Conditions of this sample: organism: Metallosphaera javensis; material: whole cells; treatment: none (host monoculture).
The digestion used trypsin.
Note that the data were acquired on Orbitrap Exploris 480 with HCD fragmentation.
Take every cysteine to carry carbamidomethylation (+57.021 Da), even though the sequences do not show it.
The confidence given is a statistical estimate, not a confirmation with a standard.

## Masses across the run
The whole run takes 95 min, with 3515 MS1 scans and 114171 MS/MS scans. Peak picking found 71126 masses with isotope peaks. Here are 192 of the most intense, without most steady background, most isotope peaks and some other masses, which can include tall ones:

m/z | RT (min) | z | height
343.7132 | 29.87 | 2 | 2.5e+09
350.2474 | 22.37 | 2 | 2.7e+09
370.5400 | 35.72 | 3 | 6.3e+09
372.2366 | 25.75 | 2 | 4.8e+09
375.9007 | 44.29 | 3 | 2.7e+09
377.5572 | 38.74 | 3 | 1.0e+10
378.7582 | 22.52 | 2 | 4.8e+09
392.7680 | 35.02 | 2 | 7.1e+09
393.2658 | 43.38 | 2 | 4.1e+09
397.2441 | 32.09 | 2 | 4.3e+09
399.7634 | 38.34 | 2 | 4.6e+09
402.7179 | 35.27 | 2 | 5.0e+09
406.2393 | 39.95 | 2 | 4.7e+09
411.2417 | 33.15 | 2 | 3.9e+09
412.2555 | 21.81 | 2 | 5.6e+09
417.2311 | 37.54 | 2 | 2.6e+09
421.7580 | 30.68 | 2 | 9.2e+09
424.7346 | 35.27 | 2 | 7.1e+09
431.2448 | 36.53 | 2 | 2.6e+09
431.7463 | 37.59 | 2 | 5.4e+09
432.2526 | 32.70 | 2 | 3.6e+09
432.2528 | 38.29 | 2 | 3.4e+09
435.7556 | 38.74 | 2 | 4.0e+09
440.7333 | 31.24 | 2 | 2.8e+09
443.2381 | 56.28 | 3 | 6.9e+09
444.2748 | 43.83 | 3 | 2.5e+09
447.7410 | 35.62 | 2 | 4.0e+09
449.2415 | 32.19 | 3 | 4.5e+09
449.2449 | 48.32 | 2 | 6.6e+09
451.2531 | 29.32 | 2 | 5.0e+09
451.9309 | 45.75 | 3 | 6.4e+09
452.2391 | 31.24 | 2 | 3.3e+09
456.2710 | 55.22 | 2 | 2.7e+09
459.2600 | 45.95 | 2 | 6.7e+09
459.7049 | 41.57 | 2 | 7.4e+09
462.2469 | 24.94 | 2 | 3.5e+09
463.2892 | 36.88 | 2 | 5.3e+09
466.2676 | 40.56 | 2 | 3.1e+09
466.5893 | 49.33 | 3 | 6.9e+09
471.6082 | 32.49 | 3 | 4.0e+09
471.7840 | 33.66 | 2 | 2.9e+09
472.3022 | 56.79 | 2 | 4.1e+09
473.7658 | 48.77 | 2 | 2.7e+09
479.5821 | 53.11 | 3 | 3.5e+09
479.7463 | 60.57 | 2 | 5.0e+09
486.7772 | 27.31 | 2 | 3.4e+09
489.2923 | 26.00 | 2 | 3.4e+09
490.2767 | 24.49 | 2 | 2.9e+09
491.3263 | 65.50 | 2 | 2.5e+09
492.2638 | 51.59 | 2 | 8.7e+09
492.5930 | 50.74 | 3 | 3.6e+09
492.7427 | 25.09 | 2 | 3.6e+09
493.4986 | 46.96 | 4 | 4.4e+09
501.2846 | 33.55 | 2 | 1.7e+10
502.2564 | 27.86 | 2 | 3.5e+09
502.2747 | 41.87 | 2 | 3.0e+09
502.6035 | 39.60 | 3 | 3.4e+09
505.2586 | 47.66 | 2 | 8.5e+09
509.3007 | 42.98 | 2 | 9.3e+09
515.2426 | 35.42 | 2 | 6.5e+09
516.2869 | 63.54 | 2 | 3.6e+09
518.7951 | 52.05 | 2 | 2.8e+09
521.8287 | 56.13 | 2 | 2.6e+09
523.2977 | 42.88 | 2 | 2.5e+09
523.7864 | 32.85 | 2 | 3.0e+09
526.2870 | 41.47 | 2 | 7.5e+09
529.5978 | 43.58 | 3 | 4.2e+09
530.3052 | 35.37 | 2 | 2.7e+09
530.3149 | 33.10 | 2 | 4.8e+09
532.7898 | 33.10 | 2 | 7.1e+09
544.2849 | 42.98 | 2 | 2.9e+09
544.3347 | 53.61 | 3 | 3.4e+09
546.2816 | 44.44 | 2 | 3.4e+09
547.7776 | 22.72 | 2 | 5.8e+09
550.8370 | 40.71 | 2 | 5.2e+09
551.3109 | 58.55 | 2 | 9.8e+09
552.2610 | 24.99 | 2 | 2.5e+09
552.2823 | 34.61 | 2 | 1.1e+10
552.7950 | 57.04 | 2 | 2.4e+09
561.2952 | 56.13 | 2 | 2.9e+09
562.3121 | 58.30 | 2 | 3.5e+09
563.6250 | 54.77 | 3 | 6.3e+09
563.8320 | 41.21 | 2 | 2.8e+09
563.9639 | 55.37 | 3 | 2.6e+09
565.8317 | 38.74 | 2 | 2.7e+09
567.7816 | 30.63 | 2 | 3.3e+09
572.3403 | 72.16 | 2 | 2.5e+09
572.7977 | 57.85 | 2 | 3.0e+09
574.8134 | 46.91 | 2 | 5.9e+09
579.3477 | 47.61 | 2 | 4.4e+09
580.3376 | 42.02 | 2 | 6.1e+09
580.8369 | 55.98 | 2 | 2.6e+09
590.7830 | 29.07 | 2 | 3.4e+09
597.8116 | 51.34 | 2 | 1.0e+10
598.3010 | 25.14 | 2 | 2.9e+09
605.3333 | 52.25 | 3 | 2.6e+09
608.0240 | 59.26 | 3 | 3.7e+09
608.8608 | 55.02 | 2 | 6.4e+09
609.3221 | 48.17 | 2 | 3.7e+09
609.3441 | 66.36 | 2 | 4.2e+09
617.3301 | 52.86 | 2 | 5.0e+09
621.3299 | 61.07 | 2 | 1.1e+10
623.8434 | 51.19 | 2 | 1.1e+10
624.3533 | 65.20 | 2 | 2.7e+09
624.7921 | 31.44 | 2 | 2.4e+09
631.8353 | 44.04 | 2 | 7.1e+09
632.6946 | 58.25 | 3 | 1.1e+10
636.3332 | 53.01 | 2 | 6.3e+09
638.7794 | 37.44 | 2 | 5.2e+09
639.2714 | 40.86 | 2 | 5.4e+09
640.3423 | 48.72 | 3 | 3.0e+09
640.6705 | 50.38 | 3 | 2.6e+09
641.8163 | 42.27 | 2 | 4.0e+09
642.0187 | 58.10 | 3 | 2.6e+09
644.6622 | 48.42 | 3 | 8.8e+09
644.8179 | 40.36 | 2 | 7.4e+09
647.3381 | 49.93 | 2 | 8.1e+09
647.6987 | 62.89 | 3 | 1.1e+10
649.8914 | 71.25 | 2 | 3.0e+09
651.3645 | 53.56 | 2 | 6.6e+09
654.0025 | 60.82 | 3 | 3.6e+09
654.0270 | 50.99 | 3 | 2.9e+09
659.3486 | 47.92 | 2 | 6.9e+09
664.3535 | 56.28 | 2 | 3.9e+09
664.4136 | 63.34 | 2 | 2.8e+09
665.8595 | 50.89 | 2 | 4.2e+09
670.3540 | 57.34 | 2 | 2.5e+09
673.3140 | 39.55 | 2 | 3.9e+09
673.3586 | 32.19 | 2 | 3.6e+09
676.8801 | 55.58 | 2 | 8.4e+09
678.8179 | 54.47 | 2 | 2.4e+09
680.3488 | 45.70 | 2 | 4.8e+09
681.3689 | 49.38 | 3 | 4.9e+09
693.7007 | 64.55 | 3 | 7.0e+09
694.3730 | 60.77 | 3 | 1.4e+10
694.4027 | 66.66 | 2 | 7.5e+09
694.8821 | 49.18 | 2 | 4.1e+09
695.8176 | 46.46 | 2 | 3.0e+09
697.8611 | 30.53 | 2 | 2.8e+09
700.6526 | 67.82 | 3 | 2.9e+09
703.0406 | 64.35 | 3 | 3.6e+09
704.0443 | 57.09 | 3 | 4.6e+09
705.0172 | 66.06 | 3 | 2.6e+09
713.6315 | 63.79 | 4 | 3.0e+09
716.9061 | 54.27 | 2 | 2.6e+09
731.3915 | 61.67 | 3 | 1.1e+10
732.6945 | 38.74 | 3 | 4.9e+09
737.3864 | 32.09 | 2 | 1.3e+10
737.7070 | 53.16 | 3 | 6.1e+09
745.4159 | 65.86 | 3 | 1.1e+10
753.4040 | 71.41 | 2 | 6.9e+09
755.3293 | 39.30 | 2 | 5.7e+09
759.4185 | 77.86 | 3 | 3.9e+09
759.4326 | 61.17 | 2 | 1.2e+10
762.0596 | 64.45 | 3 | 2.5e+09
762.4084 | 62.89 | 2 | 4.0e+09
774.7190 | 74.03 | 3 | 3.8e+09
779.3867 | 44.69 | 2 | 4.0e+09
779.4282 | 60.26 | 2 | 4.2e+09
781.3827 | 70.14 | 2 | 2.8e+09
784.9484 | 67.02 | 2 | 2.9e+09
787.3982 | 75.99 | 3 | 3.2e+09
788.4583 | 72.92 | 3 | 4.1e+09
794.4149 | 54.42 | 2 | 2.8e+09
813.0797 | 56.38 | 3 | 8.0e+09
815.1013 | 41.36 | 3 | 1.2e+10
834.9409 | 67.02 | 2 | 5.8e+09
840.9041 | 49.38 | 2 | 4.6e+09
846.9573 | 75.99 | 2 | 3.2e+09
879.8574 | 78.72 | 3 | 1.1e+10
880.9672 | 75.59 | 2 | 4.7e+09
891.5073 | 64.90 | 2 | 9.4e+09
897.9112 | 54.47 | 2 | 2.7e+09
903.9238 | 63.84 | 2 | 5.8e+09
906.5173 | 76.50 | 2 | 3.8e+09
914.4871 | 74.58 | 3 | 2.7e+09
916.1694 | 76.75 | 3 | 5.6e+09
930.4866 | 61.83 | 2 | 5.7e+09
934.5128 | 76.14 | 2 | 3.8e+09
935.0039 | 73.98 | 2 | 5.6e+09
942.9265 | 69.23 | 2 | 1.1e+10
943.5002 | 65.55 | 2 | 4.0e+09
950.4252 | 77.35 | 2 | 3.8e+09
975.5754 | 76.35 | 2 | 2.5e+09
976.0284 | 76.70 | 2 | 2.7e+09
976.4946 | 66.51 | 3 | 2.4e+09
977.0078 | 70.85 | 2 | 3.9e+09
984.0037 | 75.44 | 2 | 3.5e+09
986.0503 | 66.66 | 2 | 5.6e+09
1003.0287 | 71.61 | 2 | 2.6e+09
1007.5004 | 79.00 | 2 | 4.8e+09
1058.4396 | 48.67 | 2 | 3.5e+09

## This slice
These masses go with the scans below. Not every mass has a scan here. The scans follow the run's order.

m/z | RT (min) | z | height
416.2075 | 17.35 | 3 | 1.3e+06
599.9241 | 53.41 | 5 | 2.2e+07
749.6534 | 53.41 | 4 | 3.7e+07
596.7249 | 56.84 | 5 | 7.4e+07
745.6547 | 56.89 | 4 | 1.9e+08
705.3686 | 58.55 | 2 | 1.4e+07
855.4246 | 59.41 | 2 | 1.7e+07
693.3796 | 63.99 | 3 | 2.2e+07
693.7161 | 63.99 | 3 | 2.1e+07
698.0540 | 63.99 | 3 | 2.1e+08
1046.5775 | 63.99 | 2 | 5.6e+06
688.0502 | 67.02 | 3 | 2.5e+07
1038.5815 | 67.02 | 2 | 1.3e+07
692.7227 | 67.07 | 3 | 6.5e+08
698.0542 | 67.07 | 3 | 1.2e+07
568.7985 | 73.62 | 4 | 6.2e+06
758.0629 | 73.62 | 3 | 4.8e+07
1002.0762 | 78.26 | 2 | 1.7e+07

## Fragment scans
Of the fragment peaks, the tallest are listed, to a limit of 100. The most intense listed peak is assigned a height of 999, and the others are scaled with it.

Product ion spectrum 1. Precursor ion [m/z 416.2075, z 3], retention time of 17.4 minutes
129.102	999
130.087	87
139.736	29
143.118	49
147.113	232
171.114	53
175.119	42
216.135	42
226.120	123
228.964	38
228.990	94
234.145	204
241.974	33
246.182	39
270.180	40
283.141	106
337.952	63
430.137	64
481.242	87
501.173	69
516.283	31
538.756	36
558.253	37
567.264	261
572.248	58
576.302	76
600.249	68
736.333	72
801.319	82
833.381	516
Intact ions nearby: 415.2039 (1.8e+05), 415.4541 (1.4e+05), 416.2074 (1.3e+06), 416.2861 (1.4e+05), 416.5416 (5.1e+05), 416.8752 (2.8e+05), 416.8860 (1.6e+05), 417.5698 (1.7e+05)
Assignment: IGDKPCGDAVSK (prob. 0.99)
Explained peaks:
| m/z | ion |
|---|---|
| 129.102 | y1-H2O+ |
| 130.087 | y1-NH3+ |
| 143.118 | a2+ |
| 147.113 | y1+ |
| 171.114 | b2+ |
| 216.135 | y2-H2O+ |
| 234.145 | y2+ |
| 430.137 | internal-PCGD |
| 481.242 | y9++ |
| 501.173 | internal-PCGDA |
| 538.756 | y10++ |
| 567.264 | y11++ |
| 576.302 | y6+ |
| 600.249 | internal-PCGDAV |
| 736.333 | y7+ |
| 833.381 | y8+ |

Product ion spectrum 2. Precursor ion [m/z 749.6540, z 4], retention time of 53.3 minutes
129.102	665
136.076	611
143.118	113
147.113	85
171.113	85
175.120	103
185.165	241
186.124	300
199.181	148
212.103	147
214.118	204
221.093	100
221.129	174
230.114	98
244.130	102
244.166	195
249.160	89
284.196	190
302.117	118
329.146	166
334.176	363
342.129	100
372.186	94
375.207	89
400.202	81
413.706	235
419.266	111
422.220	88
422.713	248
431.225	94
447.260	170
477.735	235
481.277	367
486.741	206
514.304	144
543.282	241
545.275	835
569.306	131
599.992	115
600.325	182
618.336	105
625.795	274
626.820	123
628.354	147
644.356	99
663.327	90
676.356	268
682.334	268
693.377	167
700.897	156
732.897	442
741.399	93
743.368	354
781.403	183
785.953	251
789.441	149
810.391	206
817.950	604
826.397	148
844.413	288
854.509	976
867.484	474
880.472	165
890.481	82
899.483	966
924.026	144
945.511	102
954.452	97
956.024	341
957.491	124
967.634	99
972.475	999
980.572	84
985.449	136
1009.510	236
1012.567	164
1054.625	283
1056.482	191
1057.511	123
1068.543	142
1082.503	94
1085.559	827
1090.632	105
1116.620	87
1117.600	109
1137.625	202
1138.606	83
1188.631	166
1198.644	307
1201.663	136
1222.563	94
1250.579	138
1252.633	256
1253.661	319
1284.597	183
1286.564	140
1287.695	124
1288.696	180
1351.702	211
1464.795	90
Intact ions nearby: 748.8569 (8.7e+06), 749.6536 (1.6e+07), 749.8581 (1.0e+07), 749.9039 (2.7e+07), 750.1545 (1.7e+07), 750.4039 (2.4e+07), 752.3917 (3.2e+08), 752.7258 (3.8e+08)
Assignment: KAGGSINDTQLIYGIIVDKEVVHPGM[Oxidation]PK (prob. 0.98)
Explained peaks:
| m/z | ion |
|---|---|
| 129.102 | y1-H2O+ |
| 136.076 | imm. Y |
| 143.118 | internal-GI-CO |
| 147.113 | y1+ |
| 171.113 | internal-GI |
| 212.103 | internal-TQ-H2O |
| 221.093 | internal-YG |
| 230.114 | internal-TQ |
| 244.130 | internal-DK |
| 244.166 | y2+ |
| 284.196 | internal-GII |
| 302.117 | internal-PGM[Oxidation] |
| 334.176 | internal-IYG |
| 372.186 | b8++ |
| 413.706 | b9-H2O++ |
| 422.713 | b9++ |
| 447.260 | internal-LIYG |
| 477.735 | b10-H2O++ |
| 481.277 | y5-CH4SO+ |
| 486.741 | b10++ |
| 543.282 | b11++ |
| 545.275 | y5+ |
| 569.306 | y10++ |
| 599.992 | y16+++ |
| 600.325 | y16+++ isotope |
| 618.336 | y6-CH4SO+ |
| 626.820 | y11++ |
| 644.356 | y12-CH4SO++ |
| 676.356 | y12++ |
| 682.334 | y6+ |
| 700.897 | y13-CH4SO++ |
| 732.897 | y13++ |
| 743.368 | b8+ |
| 781.403 | y7+ |
| 785.953 | y15-CH4SO++ |
| 789.441 | y14++ |
| 817.950 | y15++ |
| 844.413 | b9+ |
| 867.484 | y16-CH4SO++ |
| 880.472 | y8+ |
| 890.481 | y16-H2O++ |
| 899.483 | y16++ |
| 924.026 | y17-CH4SO++ |
| 945.511 | y9-CH4SO+ |
| 956.024 | y17++ |
| 972.475 | b10+ |
| 980.572 | y18-CH4SO++ |
| 1009.510 | y9+ |
| 1012.567 | y18++ |
| 1085.559 | b11+ |
| 1188.631 | y11-CH4SO+ |
| 1198.644 | b12+ |
| 1252.633 | y11+ |
| 1351.702 | y12+ |
| 1464.795 | y13+ |

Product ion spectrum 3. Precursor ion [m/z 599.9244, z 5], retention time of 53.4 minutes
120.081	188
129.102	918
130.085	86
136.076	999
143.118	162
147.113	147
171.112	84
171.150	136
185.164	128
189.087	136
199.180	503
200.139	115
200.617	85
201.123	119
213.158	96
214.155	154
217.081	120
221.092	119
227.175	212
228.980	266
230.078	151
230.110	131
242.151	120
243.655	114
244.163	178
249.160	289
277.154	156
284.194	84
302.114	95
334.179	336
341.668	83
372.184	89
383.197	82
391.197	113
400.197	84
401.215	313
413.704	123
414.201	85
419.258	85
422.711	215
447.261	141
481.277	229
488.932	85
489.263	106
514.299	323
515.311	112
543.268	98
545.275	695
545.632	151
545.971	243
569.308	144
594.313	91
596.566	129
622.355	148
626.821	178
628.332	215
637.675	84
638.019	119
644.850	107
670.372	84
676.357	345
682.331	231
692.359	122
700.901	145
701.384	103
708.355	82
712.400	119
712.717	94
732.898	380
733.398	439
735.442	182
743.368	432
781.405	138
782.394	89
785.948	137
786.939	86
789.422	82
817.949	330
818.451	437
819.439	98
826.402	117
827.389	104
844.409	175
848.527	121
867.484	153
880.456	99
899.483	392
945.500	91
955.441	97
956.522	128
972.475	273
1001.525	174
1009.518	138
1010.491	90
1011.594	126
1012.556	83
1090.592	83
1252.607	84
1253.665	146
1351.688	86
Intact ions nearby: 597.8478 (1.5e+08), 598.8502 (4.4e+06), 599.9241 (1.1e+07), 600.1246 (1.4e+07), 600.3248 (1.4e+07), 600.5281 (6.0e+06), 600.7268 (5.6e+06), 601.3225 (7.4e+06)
Same neutral mass as scan 2, at another charge and at about the same time. Shared peaks include scan 2's y10++, y11++, y12+, y12++, y13++, y15++, y16++ and y18++.
Assignment: KAGGSINDTQLIYGIIVDKEVVHPGM[Oxidation]PK (prob. 0.99)
Explained peaks:
| m/z | ion |
|---|---|
| 120.081 | b3-H2O++ |
| 129.102 | y1-H2O+ |
| 130.085 | y1-NH3+ |
| 136.076 | imm. Y |
| 143.118 | internal-GI-CO |
| 147.113 | y1+ |
| 171.112 | internal-GI |
| 185.164 | internal-IV-CO |
| 189.087 | internal-DT-CO |
| 199.180 | internal-LI-CO |
| 200.139 | b2+ |
| 201.123 | internal-SI |
| 213.158 | internal-IV |
| 214.155 | internal-QL-CO |
| 217.081 | internal-DT |
| 221.092 | internal-YG |
| 227.175 | internal-LI |
| 230.078 | internal-ND |
| 242.151 | internal-QL |
| 244.163 | y2+ |
| 249.160 | internal-IY-CO |
| 277.154 | internal-IY |
| 284.194 | internal-GII |
| 302.114 | internal-PGM[Oxidation] |
| 341.668 | y6++ |
| 372.184 | b8++ |
| 383.197 | b5-H2O+ |
| 391.197 | y3+ |
| 401.215 | b5+ |
| 413.704 | b9-H2O++ |
| 414.201 | b9-NH3++ |
| 422.711 | b9++ |
| 447.261 | internal-LIYG |
| 481.277 | y5-CH4SO+ |
| 488.932 | y13+++ |
| 489.263 | y13+++ isotope |
| 514.299 | b6+ |
| 545.275 | y5+ |
| 545.632 | y15+++ |
| 545.971 | y15+++ isotope |
| 569.308 | y10++ |
| 626.821 | y11++ |
| 628.332 | b7+ |
| 637.675 | y17+++ |
| 676.357 | y12++ |
| 682.331 | y6+ |
| 700.901 | y13-CH4SO++ |
| 732.898 | y13++ |
| 733.398 | y13++ isotope |
| 743.368 | b8+ |
| 781.405 | y7+ |
| 785.948 | y15-CH4SO++ |
| 817.949 | y15++ |
| 818.451 | y15++ isotope |
| 826.402 | b9-H2O+ |
| 827.389 | b9-NH3+ |
| 844.409 | b9+ |
| 867.484 | y16-CH4SO++ |
| 880.456 | y8+ |
| 899.483 | y16++ |
| 955.441 | b10-NH3+ |
| 956.522 | y27+++ |
| 972.475 | b10+ |
| 1009.518 | y9+ |
| 1012.556 | y18++ |
| 1351.688 | y12+ |

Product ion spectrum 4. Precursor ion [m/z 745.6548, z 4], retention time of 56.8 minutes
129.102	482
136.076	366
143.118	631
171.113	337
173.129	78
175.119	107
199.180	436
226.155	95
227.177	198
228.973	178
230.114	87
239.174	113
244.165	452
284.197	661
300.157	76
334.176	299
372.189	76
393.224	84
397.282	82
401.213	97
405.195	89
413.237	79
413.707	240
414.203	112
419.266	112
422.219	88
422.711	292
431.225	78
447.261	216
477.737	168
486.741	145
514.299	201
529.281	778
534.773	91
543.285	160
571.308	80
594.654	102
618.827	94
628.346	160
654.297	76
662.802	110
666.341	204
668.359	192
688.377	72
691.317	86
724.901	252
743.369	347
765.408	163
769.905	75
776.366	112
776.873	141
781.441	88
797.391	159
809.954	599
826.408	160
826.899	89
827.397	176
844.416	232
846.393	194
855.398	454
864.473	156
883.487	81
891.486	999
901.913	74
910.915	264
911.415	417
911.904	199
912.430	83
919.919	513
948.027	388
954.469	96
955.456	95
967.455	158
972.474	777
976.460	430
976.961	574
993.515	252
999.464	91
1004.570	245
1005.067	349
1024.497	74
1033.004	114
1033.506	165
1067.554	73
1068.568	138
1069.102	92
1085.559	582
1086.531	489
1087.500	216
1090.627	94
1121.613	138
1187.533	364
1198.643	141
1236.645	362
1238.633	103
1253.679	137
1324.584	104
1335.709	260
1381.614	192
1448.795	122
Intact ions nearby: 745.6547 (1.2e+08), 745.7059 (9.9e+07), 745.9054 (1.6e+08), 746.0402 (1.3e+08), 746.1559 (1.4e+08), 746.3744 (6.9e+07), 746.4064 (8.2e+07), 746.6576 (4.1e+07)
Against scan 3, this peptide measures about 16.00 Da lighter. The peaks in common include scan 3's b6+, b7+, b8+, b8++, b9+, b9++, b10+ and y2+. Moved by the same mass: scan 3's y5+ to 529.281, y6+ to 666.341, y7+ to 765.408, y8+ to 864.473, y9+ to 993.515.
Assignment: KAGGSINDTQLIYGIIVDKEVVHPGMPK (prob. 0.99)
Explained peaks:
| m/z | ion |
|---|---|
| 129.102 | y1-H2O+ |
| 136.076 | imm. Y |
| 143.118 | internal-GI-CO |
| 171.113 | internal-GI |
| 199.180 | internal-LI-CO |
| 226.155 | y2-H2O+ |
| 227.177 | internal-LI |
| 230.114 | internal-TQ |
| 244.165 | y2+ |
| 284.197 | internal-GII |
| 334.176 | internal-IYG |
| 372.189 | b8++ |
| 401.213 | b5+ |
| 413.707 | b9-H2O++ |
| 414.203 | b9-NH3++ |
| 422.711 | b9++ |
| 447.261 | internal-LIYG |
| 477.737 | b10-H2O++ |
| 486.741 | b10++ |
| 514.299 | b6+ |
| 529.281 | y5+ |
| 534.773 | b11-NH3++ |
| 543.285 | b11++ |
| 594.654 | y16+++ |
| 618.827 | y11++ |
| 628.346 | b7+ |
| 666.341 | y6+ |
| 668.359 | y12++ |
| 724.901 | y13++ |
| 743.369 | b8+ |
| 765.408 | y7+ |
| 781.441 | y14++ |
| 809.954 | y15++ |
| 826.408 | b9-H2O+ |
| 827.397 | b9-NH3+ |
| 844.416 | b9+ |
| 864.473 | y8+ |
| 891.486 | y16++ |
| 948.027 | y17++ |
| 954.469 | b10-H2O+ |
| 955.456 | b10-NH3+ |
| 972.474 | b10+ |
| 993.515 | y9+ |
| 1004.570 | y18++ |
| 1005.067 | y18++ isotope |
| 1067.554 | b11-H2O+ |
| 1085.559 | b11+ |
| 1121.613 | y10+ |
| 1198.643 | b12+ |
| 1236.645 | y11+ |
| 1335.709 | y12+ |
| 1448.795 | y13+ |

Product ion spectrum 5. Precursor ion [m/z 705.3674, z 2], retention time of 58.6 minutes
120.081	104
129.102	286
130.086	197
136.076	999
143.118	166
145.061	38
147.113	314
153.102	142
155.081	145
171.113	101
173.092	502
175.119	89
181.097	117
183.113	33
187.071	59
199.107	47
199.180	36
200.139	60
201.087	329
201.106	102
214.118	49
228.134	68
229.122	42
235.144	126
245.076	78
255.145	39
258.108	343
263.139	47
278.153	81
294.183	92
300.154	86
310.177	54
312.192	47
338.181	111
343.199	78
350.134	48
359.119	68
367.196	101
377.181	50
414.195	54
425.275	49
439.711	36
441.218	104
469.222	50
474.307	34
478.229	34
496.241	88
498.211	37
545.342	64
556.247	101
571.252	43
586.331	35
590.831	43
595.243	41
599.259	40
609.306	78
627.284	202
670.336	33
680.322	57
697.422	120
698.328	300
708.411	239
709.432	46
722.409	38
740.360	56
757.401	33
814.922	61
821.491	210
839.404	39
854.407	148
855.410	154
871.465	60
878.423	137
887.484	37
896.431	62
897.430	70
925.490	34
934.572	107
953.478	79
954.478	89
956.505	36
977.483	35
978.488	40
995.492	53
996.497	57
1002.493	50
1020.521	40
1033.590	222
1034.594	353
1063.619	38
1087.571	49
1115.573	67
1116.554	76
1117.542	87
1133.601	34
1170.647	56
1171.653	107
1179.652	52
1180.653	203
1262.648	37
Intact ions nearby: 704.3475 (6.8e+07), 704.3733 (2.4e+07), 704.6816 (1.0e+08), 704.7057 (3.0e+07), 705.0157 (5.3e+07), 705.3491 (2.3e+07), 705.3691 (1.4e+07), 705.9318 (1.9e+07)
Assignment: SGSDELIYASLVR (prob. 0.99)
Explained peaks:
| m/z | ion |
|---|---|
| 136.076 | imm. Y |
| 145.061 | b2+ |
| 175.119 | y1+ |
| 474.307 | y4+ |
| 545.342 | y5+ |
| 708.411 | y6+ |
| 821.491 | y7+ |
| 934.572 | y8+ |
| 1063.619 | y9+ |

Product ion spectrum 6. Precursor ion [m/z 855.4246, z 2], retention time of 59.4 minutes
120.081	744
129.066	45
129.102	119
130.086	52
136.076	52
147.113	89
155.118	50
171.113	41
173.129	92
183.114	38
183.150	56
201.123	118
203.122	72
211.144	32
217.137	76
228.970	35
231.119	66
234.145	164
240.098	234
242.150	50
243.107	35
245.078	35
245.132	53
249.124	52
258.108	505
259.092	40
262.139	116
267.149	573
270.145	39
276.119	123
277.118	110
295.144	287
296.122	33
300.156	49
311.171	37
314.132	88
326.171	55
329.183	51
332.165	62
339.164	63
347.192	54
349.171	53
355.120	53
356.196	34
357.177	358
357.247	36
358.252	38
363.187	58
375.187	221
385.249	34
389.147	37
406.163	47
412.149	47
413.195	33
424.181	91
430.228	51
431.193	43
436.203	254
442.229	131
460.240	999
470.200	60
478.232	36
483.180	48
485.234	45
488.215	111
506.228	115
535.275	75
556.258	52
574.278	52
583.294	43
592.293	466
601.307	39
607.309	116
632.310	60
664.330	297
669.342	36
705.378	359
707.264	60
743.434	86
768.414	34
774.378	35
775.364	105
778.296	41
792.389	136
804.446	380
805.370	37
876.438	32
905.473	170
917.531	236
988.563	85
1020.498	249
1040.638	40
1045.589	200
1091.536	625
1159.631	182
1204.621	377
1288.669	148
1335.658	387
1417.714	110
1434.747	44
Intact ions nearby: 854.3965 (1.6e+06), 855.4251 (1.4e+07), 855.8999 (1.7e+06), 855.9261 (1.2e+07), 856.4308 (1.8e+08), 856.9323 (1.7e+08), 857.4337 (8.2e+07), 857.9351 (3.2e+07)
Assignment: SSTVMIADIQGFPTDK (prob. 0.99)
Explained peaks:
| m/z | ion |
|---|---|
| 120.081 | imm. F |
| 129.102 | y1-H2O+ |
| 130.086 | y1-NH3+ |
| 147.113 | y1+ |
| 173.129 | internal-TV-CO |
| 183.114 | internal-TV-H2O |
| 201.123 | internal-TV |
| 217.137 | internal-MI-CO |
| 242.150 | internal-IQ |
| 245.132 | internal-MI |
| 258.108 | b3-H2O+ |
| 262.139 | y2+ |
| 276.119 | b3+ |
| 300.156 | internal-IAD |
| 332.165 | internal-TVM |
| 347.192 | a4+ |
| 357.177 | b4-H2O+ |
| 363.187 | y3+ |
| 375.187 | b4+ |
| 431.193 | internal-MIAD |
| 442.229 | y4-H2O+ |
| 460.240 | y4+ |
| 478.232 | a5+ |
| 488.215 | b5-H2O+ |
| 506.228 | b5+ |
| 601.307 | b6-H2O+ |
| 607.309 | y5+ |
| 664.330 | y6+ |
| 774.378 | y7-H2O+ |
| 775.364 | y7-NH3+ |
| 792.389 | y7+ |
| 805.370 | b8+ |
| 905.473 | y8+ |
| 1020.498 | y9+ |
| 1091.536 | y10+ |
| 1204.621 | y11+ |
| 1335.658 | y12+ |
| 1417.714 | y13-NH3+ |

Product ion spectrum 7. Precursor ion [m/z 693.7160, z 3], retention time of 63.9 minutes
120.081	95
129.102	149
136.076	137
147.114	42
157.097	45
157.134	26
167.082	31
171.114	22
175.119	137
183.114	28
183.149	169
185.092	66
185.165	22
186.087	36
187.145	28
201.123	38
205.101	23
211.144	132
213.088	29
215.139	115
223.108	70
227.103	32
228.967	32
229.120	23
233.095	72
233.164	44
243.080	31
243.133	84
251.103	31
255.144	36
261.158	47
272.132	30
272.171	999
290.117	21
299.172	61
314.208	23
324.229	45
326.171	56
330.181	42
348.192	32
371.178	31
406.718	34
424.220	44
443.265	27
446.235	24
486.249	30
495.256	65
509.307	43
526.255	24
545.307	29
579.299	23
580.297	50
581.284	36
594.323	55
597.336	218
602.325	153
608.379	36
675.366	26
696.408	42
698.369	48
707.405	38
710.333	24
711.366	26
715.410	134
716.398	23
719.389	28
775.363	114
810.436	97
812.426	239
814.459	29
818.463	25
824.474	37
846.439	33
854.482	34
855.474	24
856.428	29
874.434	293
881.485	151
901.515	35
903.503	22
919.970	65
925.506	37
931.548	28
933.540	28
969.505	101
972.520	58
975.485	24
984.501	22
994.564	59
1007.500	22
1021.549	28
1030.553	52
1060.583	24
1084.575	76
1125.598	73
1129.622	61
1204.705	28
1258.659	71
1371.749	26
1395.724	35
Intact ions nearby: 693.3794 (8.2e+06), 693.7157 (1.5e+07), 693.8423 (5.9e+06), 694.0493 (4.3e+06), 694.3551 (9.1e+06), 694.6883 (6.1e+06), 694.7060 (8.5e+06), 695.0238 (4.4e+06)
Assignment: KM[Oxidation]AEELGVPLLGQVPLDPR as its M+1 isotope (prob. 0.99)
Explained peaks:
| m/z | ion |
|---|---|
| 175.119 | y1+ |
| 255.144 | y2-NH3+ |
| 272.171 | y2+ |
| 299.172 | y5++ |
| 324.229 | internal-PLL |
| 326.171 | internal-PLD |
| 486.249 | b9++ |
| 509.307 | internal-PLLGQ |
| 597.336 | y5+ |
| 608.379 | internal-PLLGQV |
| 696.408 | y6+ |
| 711.366 | b7-CH4SO+ |
| 775.363 | b7+ |
| 810.436 | b8-CH4SO+ |
| 846.439 | a8+ |
| 856.428 | b8-H2O+ |
| 874.434 | b8+ |
| 881.485 | y8+ |
| 994.564 | y9+ |
| 1084.575 | b10+ |
| 1204.705 | y11+ |

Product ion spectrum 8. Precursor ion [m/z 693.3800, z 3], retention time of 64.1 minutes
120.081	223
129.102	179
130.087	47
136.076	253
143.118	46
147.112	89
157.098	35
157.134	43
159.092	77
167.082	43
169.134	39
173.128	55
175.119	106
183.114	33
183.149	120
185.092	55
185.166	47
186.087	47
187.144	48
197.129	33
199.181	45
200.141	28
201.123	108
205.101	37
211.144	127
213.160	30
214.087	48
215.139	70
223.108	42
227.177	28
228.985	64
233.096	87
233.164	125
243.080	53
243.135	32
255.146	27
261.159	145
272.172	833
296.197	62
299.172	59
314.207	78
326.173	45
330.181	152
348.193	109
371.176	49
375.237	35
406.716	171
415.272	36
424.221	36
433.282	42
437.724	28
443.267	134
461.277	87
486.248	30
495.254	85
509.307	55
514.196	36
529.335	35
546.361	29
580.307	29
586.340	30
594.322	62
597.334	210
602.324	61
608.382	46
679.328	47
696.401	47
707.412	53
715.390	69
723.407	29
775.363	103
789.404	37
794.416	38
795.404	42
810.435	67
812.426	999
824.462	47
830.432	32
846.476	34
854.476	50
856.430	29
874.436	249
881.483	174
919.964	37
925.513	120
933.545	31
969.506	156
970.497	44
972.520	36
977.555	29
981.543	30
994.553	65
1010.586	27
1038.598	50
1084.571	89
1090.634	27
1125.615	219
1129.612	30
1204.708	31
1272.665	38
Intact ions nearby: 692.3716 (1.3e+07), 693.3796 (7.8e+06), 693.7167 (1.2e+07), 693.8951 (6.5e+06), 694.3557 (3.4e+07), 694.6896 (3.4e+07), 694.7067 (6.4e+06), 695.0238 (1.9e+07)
Assignment: KM[Oxidation]AEELGVPLLGQVPLDPR (prob. 0.99)
Explained peaks:
| m/z | ion |
|---|---|
| 175.119 | y1+ |
| 255.146 | y2-NH3+ |
| 272.172 | y2+ |
| 299.172 | y5++ |
| 326.173 | internal-PLD |
| 437.724 | b8++ |
| 486.248 | b9++ |
| 509.307 | internal-PLLGQ |
| 580.307 | y5-NH3+ |
| 597.334 | y5+ |
| 696.401 | y6+ |
| 775.363 | b7+ |
| 810.435 | b8-CH4SO+ |
| 824.462 | y7+ |
| 846.476 | b16++ |
| 856.430 | b8-H2O+ |
| 874.436 | b8+ |
| 881.483 | y8+ |
| 977.555 | y9-NH3+ |
| 994.553 | y9+ |
| 1084.571 | b10+ |
| 1090.634 | y10-NH3+ |
| 1204.708 | y11+ |
Further peaks fit a co-eluting peptide: EMGVDFLVAGGYK (2+, m/z 693.34): y1+ 147.112, y4+ 424.221, y5+ 495.254, y6+ 594.322, y7+ 707.412, y8+ 854.476, y9+ 969.506

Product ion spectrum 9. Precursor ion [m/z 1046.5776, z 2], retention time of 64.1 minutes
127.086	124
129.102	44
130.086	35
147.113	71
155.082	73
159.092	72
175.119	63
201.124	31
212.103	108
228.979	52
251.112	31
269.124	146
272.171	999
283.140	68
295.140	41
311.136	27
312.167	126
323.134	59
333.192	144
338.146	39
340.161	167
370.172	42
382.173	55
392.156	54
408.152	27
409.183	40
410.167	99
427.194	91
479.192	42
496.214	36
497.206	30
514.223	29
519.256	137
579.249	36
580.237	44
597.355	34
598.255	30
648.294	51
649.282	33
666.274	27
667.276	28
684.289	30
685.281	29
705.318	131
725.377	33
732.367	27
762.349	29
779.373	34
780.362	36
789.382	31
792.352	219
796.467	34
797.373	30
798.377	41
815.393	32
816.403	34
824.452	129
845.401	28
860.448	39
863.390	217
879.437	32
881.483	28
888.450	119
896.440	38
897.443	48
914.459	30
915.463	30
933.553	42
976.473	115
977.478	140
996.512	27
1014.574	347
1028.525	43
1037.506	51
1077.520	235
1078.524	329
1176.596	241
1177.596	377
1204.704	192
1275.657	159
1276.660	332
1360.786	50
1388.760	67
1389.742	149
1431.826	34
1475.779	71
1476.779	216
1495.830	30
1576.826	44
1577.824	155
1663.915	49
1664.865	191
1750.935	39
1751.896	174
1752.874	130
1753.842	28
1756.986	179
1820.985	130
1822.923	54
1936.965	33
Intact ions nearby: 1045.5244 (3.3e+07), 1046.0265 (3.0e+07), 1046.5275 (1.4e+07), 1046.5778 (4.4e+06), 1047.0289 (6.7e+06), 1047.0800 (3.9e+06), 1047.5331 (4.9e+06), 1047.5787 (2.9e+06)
Assignment: KM[Oxidation]AE[Methyl]ELGVPLLGQVPLDPR (prob. 0.15); or KM[Oxidation]AEE[Methyl]LGVPLLGQVPLDPR (prob. 0.15); or anything else (prob. 0.70)
The doubt is over which residue is modified.
Explained peaks (top candidate):
| m/z | ion |
|---|---|
| 175.119 | y1+ |
| 272.171 | y2+ |
| 370.172 | y3-NH3+ |
| 732.367 | b6+ |
| 789.382 | b7+ |
| 824.452 | b8-CH4SO+ |
| 881.483 | y8+ |
| 888.450 | b8+ |
| 1014.574 | p-CH4SO++ |
| 1204.704 | y11+ |
| 1360.786 | y13+ |
| 1431.826 | b14-CH4SO+ |
| 1495.830 | b14+ |
| 1756.986 | b17-CH4SO+ |
| 1820.985 | b17+ |

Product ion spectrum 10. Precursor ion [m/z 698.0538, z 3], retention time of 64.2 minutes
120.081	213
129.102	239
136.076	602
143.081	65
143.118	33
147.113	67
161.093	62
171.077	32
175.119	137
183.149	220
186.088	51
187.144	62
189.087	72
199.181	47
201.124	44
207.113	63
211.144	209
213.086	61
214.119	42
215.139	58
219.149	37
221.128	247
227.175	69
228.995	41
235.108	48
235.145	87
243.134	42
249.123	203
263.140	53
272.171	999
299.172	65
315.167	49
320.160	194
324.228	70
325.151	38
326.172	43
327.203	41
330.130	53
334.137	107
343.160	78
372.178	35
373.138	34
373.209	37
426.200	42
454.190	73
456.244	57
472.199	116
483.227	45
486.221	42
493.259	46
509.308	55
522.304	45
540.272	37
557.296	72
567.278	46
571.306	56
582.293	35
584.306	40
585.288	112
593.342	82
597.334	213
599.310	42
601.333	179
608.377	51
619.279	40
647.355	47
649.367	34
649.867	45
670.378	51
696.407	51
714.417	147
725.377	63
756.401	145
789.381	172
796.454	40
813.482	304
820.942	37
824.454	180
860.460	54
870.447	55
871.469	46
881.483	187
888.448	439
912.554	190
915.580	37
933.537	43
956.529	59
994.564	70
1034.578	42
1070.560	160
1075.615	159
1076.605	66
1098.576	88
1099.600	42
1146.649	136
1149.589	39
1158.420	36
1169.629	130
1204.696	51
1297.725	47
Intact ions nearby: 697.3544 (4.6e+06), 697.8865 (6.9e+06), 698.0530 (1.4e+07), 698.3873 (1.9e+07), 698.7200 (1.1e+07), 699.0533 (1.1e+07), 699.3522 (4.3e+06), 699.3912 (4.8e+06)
Assignment: KM[Oxidation]AE[Methyl]ELGVPLLGQVPLDPR (prob. 0.35); or KM[Oxidation]AEE[Methyl]LGVPLLGQVPLDPR (prob. 0.35); or K[Methyl]M[Oxidation]AEELGVPLLGQVPLDPR (prob. 0.20)
The doubt is over which residue is modified.
Explained peaks (top candidate):
| m/z | ion |
|---|---|
| 175.119 | y1+ |
| 272.171 | y2+ |
| 299.172 | y5++ |
| 324.228 | internal-PLL |
| 326.172 | internal-PLD |
| 493.259 | b9++ |
| 509.308 | internal-PLLGQ |
| 597.334 | y5+ |
| 608.377 | internal-PLLGQV |
| 619.279 | b5+ |
| 696.407 | y6+ |
| 725.377 | b7-CH4SO+ |
| 789.381 | b7+ |
| 824.454 | y7+ |
| 870.447 | b8-H2O+ |
| 881.483 | y8+ |
| 888.448 | b8+ |
| 994.564 | y9+ |
| 1098.576 | b10+ |
| 1204.696 | y11+ |

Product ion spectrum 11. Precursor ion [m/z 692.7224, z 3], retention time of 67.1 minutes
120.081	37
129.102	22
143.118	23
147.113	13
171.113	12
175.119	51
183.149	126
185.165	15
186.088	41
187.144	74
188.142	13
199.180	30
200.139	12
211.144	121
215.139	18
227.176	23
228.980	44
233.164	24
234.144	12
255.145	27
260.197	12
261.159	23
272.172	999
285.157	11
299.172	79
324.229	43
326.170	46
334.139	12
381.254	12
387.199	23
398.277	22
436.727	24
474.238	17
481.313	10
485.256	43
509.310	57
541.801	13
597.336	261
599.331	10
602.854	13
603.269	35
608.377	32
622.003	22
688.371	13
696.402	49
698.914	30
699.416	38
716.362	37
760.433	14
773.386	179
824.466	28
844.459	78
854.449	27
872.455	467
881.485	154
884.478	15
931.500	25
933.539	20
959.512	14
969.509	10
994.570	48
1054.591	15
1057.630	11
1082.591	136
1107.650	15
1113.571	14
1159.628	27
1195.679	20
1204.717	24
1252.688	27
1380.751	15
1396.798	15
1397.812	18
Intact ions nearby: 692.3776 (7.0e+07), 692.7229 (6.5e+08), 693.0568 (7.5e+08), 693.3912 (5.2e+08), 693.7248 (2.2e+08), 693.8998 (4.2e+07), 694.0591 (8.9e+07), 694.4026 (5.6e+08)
Relative to scan 8, this peptide measures about 1.97 Da lighter. The peaks in common include scan 8's y2+, y5+, y5++, y6+, y7+, y8+, y9+ and y11+. Shifted by that mass, divided by the ion's charge: scan 8's b7+ to 773.386, b8+ to 872.455, b8++ to 436.727, b9++ to 485.256, b10+ to 1082.591.
Assignment: K[Methyl]MAEELGVPLLGQVPLDPR (prob. 0.65); or KMAE[Methyl]ELGVPLLGQVPLDPR (prob. 0.20); or anything else (prob. 0.15)
The doubt is over which residue is modified.
Explained peaks (top candidate):
| m/z | ion |
|---|---|
| 143.118 | internal-LG-CO |
| 171.113 | internal-LG |
| 175.119 | y1+ |
| 183.149 | internal-PL-CO |
| 186.088 | internal-GQ |
| 199.180 | internal-LL-CO |
| 211.144 | internal-PL |
| 227.176 | internal-LL |
| 255.145 | y2-NH3+ |
| 272.172 | y2+ |
| 285.157 | internal-GQV |
| 299.172 | y5++ |
| 324.229 | internal-PLL |
| 326.170 | internal-PLD |
| 387.199 | y3+ |
| 436.727 | b8++ |
| 474.238 | b4+ |
| 485.256 | b9++ |
| 509.310 | internal-PLLGQ |
| 541.801 | b10++ |
| 597.336 | y5+ |
| 602.854 | y11++ |
| 608.377 | internal-PLLGQV |
| 688.371 | a6+ |
| 696.402 | y6+ |
| 716.362 | b6+ |
| 773.386 | b7+ |
| 824.466 | y7+ |
| 844.459 | a8+ |
| 854.449 | b8-H2O+ |
| 872.455 | b8+ |
| 881.485 | y8+ |
| 969.509 | b9+ |
| 994.570 | y9+ |
| 1054.591 | a10+ |
| 1082.591 | b10+ |
| 1107.650 | y10+ |
| 1195.679 | b11+ |
| 1204.717 | y11+ |
| 1252.688 | b12+ |
| 1380.751 | b13+ |

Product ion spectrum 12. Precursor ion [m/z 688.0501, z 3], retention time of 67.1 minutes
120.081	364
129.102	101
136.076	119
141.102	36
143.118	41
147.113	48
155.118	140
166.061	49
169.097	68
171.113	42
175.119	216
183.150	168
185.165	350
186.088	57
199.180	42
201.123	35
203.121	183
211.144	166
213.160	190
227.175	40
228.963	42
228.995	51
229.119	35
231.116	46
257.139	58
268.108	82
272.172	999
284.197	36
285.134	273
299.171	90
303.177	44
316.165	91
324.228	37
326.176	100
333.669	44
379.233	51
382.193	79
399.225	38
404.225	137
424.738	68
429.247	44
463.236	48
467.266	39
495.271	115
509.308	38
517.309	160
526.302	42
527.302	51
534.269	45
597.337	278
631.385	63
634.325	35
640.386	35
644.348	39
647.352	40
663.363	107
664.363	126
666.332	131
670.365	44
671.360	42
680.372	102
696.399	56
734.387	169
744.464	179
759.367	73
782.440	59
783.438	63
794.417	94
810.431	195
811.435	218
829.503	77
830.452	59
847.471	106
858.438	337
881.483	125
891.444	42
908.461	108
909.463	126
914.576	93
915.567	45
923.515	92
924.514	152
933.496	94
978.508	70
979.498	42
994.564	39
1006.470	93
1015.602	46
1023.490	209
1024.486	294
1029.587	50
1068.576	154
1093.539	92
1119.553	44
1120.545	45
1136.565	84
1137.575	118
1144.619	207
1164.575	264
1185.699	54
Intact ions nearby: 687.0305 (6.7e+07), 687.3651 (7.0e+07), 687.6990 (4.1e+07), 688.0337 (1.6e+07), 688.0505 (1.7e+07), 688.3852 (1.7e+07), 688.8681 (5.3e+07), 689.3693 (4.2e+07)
Relative to scan 8, this peptide measures about 15.99 Da lighter. Shared peaks include that scan's y1+, y2+, y5+, y5++, y6+, y8+ and y9+. Moved by the same mass: that scan's b7+ to 759.367, b8+ to 858.438, b10+ to 1068.576.
Assignment: KMAEELGVPLLGQVPLDPR (prob. 0.90)
Explained peaks:
| m/z | ion |
|---|---|
| 175.119 | y1+ |
| 272.172 | y2+ |
| 284.197 | internal-LLG |
| 299.171 | y5++ |
| 324.228 | internal-PLL |
| 399.225 | internal-ELGV |
| 404.225 | y7-NH3++ |
| 509.308 | internal-PLLGQ |
| 597.337 | y5+ |
| 696.399 | y6+ |
| 759.367 | b7+ |
| 858.438 | b8+ |
| 881.483 | y8+ |
| 994.564 | y9+ |
| 1068.576 | b10+ |
Further peaks fit a co-eluting peptide: FHPLPAFLLDNNYLTQR (3+, m/z 687.03): b2+ 285.134, y2+ 303.177, b4+ 495.271, y4+ 517.309, b6+ 663.363, y5+ 680.372, y6+ 794.417, b7+ 810.431, y7+ 908.461, b8+ 923.515, y8+ 1023.490, y9+ 1136.565

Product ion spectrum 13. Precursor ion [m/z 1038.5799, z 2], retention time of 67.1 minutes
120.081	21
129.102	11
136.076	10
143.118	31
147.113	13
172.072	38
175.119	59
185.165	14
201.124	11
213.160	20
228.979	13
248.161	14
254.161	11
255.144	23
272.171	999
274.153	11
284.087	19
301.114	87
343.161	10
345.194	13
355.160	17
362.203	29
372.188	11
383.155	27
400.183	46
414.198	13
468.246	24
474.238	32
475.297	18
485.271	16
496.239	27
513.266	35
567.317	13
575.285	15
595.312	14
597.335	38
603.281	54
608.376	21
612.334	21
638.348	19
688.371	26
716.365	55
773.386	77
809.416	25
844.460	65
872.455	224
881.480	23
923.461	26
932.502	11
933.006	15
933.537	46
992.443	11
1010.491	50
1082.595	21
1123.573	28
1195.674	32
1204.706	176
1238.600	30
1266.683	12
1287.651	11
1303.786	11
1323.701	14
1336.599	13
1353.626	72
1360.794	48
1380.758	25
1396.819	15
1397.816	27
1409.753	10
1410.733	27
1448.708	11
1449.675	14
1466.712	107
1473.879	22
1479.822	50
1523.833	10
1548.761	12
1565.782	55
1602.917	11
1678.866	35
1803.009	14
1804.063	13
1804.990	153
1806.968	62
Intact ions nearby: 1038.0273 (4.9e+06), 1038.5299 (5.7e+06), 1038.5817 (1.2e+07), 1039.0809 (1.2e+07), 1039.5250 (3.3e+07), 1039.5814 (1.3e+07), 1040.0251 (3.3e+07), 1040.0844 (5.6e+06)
Against scan 12, this peptide measures about 14.02 Da heavier. Shared peaks include that scan's y1+, y2+, y5+ and y8+. Shifted by that mass: that scan's b7+ to 773.386, b8+ to 872.455, b10+ to 1082.595.
Assignment: K[Methyl]MAEELGVPLLGQVPLDPR (prob. 0.85); or anything else (prob. 0.15)
Explained peaks:
| m/z | ion |
|---|---|
| 175.119 | y1+ |
| 254.161 | y2-H2O+ |
| 255.144 | y2-NH3+ |
| 272.171 | y2+ |
| 345.194 | b3+ |
| 474.238 | b4+ |
| 575.285 | a5+ |
| 597.335 | y5+ |
| 603.281 | b5+ |
| 608.376 | internal-PLLGQV |
| 688.371 | a6+ |
| 716.365 | b6+ |
| 773.386 | b7+ |
| 844.460 | a8+ |
| 872.455 | b8+ |
| 881.480 | y8+ |
| 1082.595 | b10+ |
| 1195.674 | b11+ |
| 1204.706 | y11+ |
| 1360.794 | y13+ |
| 1380.758 | b13+ |
| 1473.879 | y14+ |
| 1479.822 | b14+ |
| 1602.917 | y15+ |
| 1803.009 | y17+ |
| 1804.990 | b17+ |

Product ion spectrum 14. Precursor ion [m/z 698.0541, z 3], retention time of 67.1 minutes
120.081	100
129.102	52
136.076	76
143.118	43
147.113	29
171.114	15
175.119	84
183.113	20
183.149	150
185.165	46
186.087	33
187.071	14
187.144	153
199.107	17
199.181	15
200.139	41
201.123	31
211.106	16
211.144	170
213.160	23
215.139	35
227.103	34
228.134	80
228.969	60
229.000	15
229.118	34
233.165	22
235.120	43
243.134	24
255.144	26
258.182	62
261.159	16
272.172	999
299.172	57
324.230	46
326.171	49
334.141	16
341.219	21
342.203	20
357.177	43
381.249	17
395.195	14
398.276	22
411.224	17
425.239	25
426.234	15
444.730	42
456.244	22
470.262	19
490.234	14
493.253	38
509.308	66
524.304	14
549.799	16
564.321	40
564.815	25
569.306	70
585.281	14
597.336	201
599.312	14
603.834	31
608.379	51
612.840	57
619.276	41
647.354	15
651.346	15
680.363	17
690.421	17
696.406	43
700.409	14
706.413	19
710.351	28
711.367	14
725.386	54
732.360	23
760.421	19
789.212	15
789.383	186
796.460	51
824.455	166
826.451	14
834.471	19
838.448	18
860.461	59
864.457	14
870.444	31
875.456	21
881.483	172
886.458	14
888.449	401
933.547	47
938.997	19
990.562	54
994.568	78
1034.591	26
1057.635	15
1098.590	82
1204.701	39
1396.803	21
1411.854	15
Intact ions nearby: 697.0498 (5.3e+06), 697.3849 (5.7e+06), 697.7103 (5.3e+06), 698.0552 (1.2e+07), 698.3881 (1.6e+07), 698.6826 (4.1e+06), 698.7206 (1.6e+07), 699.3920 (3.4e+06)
Compared with scan 8, this peptide measures about 14.02 Da heavier. Recurring here: that scan's y2+, y5+, y5++, y6+, y7+, y8+, y9+ and y11+. Shifted by that mass, divided by the ion's charge: scan 8's b7+ to 789.383, b8+ to 888.449, b8++ to 444.730, b9++ to 493.253, b10+ to 1098.590.
Assignment: K[Methyl]M[Oxidation]AEELGVPLLGQVPLDPR (prob. 0.65); or KM[Oxidation]AE[Methyl]ELGVPLLGQVPLDPR (prob. 0.20); or anything else (prob. 0.15)
The doubt is over which residue is modified.
Explained peaks (top candidate):
| m/z | ion |
|---|---|
| 143.118 | internal-LG-CO |
| 171.114 | internal-LG |
| 175.119 | y1+ |
| 183.149 | internal-PL-CO |
| 186.087 | internal-GQ |
| 200.139 | internal-QV-CO |
| 201.123 | internal-LD-CO |
| 211.144 | internal-PL |
| 215.139 | internal-EL-CO |
| 228.134 | internal-QV |
| 229.118 | internal-LD |
| 243.134 | internal-EL |
| 255.144 | y2-NH3+ |
| 272.172 | y2+ |
| 299.172 | y5++ |
| 324.230 | internal-PLL |
| 326.171 | internal-PLD |
| 381.249 | internal-PLLG |
| 395.195 | b7++ |
| 425.239 | internal-VPLD |
| 426.234 | b4-CH4SO+ |
| 444.730 | b8++ |
| 490.234 | b4+ |
| 493.253 | b9++ |
| 509.308 | internal-PLLGQ |
| 549.799 | b10++ |
| 597.336 | y5+ |
| 608.379 | internal-PLLGQV |
| 619.276 | b5+ |
| 696.406 | y6+ |
| 725.386 | b7-CH4SO+ |
| 732.360 | b6+ |
| 789.383 | b7+ |
| 824.455 | y7+ |
| 860.461 | a8+ |
| 864.457 | y8-NH3+ |
| 870.444 | b8-H2O+ |
| 881.483 | y8+ |
| 888.449 | b8+ |
| 994.568 | y9+ |
| 1034.591 | b10-CH4SO+ |
| 1098.590 | b10+ |
| 1204.701 | y11+ |

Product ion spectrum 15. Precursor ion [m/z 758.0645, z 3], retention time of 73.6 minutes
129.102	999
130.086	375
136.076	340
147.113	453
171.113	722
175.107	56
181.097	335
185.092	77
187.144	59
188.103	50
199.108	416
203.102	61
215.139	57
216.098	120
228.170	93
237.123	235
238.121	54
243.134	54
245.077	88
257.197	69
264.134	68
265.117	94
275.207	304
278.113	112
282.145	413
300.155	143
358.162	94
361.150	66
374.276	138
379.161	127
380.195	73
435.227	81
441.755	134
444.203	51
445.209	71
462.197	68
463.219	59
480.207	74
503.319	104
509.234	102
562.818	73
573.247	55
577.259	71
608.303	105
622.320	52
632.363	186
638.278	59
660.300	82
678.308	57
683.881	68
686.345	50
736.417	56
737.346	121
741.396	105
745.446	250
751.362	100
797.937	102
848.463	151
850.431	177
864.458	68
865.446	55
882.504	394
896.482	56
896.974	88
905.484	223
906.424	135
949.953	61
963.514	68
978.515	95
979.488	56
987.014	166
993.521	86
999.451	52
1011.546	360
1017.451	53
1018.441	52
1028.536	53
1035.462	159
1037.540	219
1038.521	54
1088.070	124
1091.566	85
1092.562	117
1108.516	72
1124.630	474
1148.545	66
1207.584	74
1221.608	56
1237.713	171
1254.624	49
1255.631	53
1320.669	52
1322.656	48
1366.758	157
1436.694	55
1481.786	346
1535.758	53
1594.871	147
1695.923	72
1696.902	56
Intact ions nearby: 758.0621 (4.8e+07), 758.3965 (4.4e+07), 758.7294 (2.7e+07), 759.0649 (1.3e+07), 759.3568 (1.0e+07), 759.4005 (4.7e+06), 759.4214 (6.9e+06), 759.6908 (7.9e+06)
Assignment: PTTYNTLDEILEHLEEVKK (prob. 0.99)
Explained peaks:
| m/z | ion |
|---|---|
| 129.102 | y1-H2O+ |
| 130.086 | y1-NH3+ |
| 136.076 | imm. Y |
| 147.113 | y1+ |
| 171.113 | a2+ |
| 175.107 | internal-TT-CO |
| 181.097 | b2-H2O+ |
| 185.092 | internal-TT-H2O |
| 187.144 | internal-TL-CO |
| 188.103 | internal-NT-CO |
| 199.108 | b2+ |
| 203.102 | internal-TT |
| 215.139 | internal-TL |
| 216.098 | internal-NT |
| 228.170 | internal-VK |
| 237.123 | internal-TY-CO |
| 243.134 | internal-EI |
| 245.077 | internal-DE |
| 257.197 | y2-H2O+ |
| 265.117 | internal-TY |
| 275.207 | y2+ |
| 278.113 | internal-YN |
| 282.145 | b3-H2O+ |
| 300.155 | b3+ |
| 358.162 | internal-LDE |
| 361.150 | internal-TYN-H2O |
| 374.276 | y3+ |
| 379.161 | internal-TYN |
| 380.195 | internal-LEH |
| 435.227 | a4+ |
| 441.755 | y7++ |
| 445.209 | b4-H2O+ |
| 463.219 | b4+ |
| 480.207 | internal-TTYN |
| 503.319 | y4+ |
| 509.234 | internal-EHLE |
| 562.818 | y9++ |
| 577.259 | b5+ |
| 632.363 | y5+ |
| 660.300 | b6-H2O+ |
| 678.308 | b6+ |
| 683.881 | y11++ |
| 741.396 | y12++ |
| 745.446 | y6+ |
| 797.937 | y13++ |
| 848.463 | y14++ |
| 882.504 | y7+ |
| 896.482 | y15-H2O++ |
| 896.974 | y15-NH3++ |
| 905.484 | y15++ |
| 906.424 | b8+ |
| 949.953 | b16++ |
| 987.014 | y16++ |
| 1011.546 | y8+ |
| 1017.451 | b9-H2O+ |
| 1018.441 | b9-NH3+ |
| 1028.536 | y17-H2O++ |
| 1035.462 | b9+ |
| 1037.540 | y17++ |
| 1088.070 | y18++ |
| 1124.630 | y9+ |
| 1148.545 | b10+ |
| 1237.713 | y10+ |
| 1366.758 | y11+ |
| 1481.786 | y12+ |
| 1594.871 | y13+ |
| 1695.923 | y14+ |

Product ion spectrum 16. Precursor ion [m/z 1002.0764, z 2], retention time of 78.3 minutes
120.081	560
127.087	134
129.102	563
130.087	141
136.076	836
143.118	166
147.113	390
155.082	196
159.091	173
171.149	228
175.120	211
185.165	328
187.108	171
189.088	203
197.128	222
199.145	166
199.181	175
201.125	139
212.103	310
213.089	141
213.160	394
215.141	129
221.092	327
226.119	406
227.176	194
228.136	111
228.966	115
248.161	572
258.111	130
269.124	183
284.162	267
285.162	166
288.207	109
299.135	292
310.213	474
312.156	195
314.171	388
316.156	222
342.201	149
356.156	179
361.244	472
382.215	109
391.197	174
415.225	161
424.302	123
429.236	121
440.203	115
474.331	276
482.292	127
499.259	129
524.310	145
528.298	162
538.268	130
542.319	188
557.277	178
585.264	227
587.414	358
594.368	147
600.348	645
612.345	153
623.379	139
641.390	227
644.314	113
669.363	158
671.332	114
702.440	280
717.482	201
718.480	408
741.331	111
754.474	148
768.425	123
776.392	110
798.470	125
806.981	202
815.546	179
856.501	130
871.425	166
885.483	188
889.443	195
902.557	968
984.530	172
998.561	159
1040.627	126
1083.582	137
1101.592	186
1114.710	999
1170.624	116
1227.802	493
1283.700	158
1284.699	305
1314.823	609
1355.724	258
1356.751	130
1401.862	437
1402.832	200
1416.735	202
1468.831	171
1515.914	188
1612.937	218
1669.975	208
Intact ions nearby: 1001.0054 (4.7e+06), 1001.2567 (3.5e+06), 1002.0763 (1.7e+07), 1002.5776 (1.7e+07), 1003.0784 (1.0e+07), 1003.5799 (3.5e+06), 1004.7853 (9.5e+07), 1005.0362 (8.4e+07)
Assignment: unassigned

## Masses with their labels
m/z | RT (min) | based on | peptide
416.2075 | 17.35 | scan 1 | IGDKPCGDAVSK
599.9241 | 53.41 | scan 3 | KAGGSINDTQLIYGIIVDKEVVHPGM[Oxidation]PK
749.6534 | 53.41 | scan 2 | KAGGSINDTQLIYGIIVDKEVVHPGM[Oxidation]PK
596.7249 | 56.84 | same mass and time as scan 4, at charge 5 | KAGGSINDTQLIYGIIVDKEVVHPGMPK
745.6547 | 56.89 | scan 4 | KAGGSINDTQLIYGIIVDKEVVHPGMPK
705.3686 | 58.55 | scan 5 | SGSDELIYASLVR
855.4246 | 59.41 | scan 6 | SSTVMIADIQGFPTDK
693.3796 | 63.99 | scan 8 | KM[Oxidation]AEELGVPLLGQVPLDPR
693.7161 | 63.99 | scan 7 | KM[Oxidation]AEELGVPLLGQVPLDPR as its M+1 isotope
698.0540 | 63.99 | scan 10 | KM[Oxidation]AE[Methyl]ELGVPLLGQVPLDPR (site uncertain)
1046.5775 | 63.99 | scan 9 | KM[Oxidation]AE[Methyl]ELGVPLLGQVPLDPR (only a guess)
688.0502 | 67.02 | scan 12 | KMAEELGVPLLGQVPLDPR
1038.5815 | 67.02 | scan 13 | K[Methyl]MAEELGVPLLGQVPLDPR
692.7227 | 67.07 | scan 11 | K[Methyl]MAEELGVPLLGQVPLDPR (site uncertain)
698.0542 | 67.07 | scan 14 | K[Methyl]M[Oxidation]AEELGVPLLGQVPLDPR (site uncertain)
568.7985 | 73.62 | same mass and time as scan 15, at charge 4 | PTTYNTLDEILEHLEEVKK
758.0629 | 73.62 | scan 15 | PTTYNTLDEILEHLEEVKK
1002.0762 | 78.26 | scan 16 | not assigned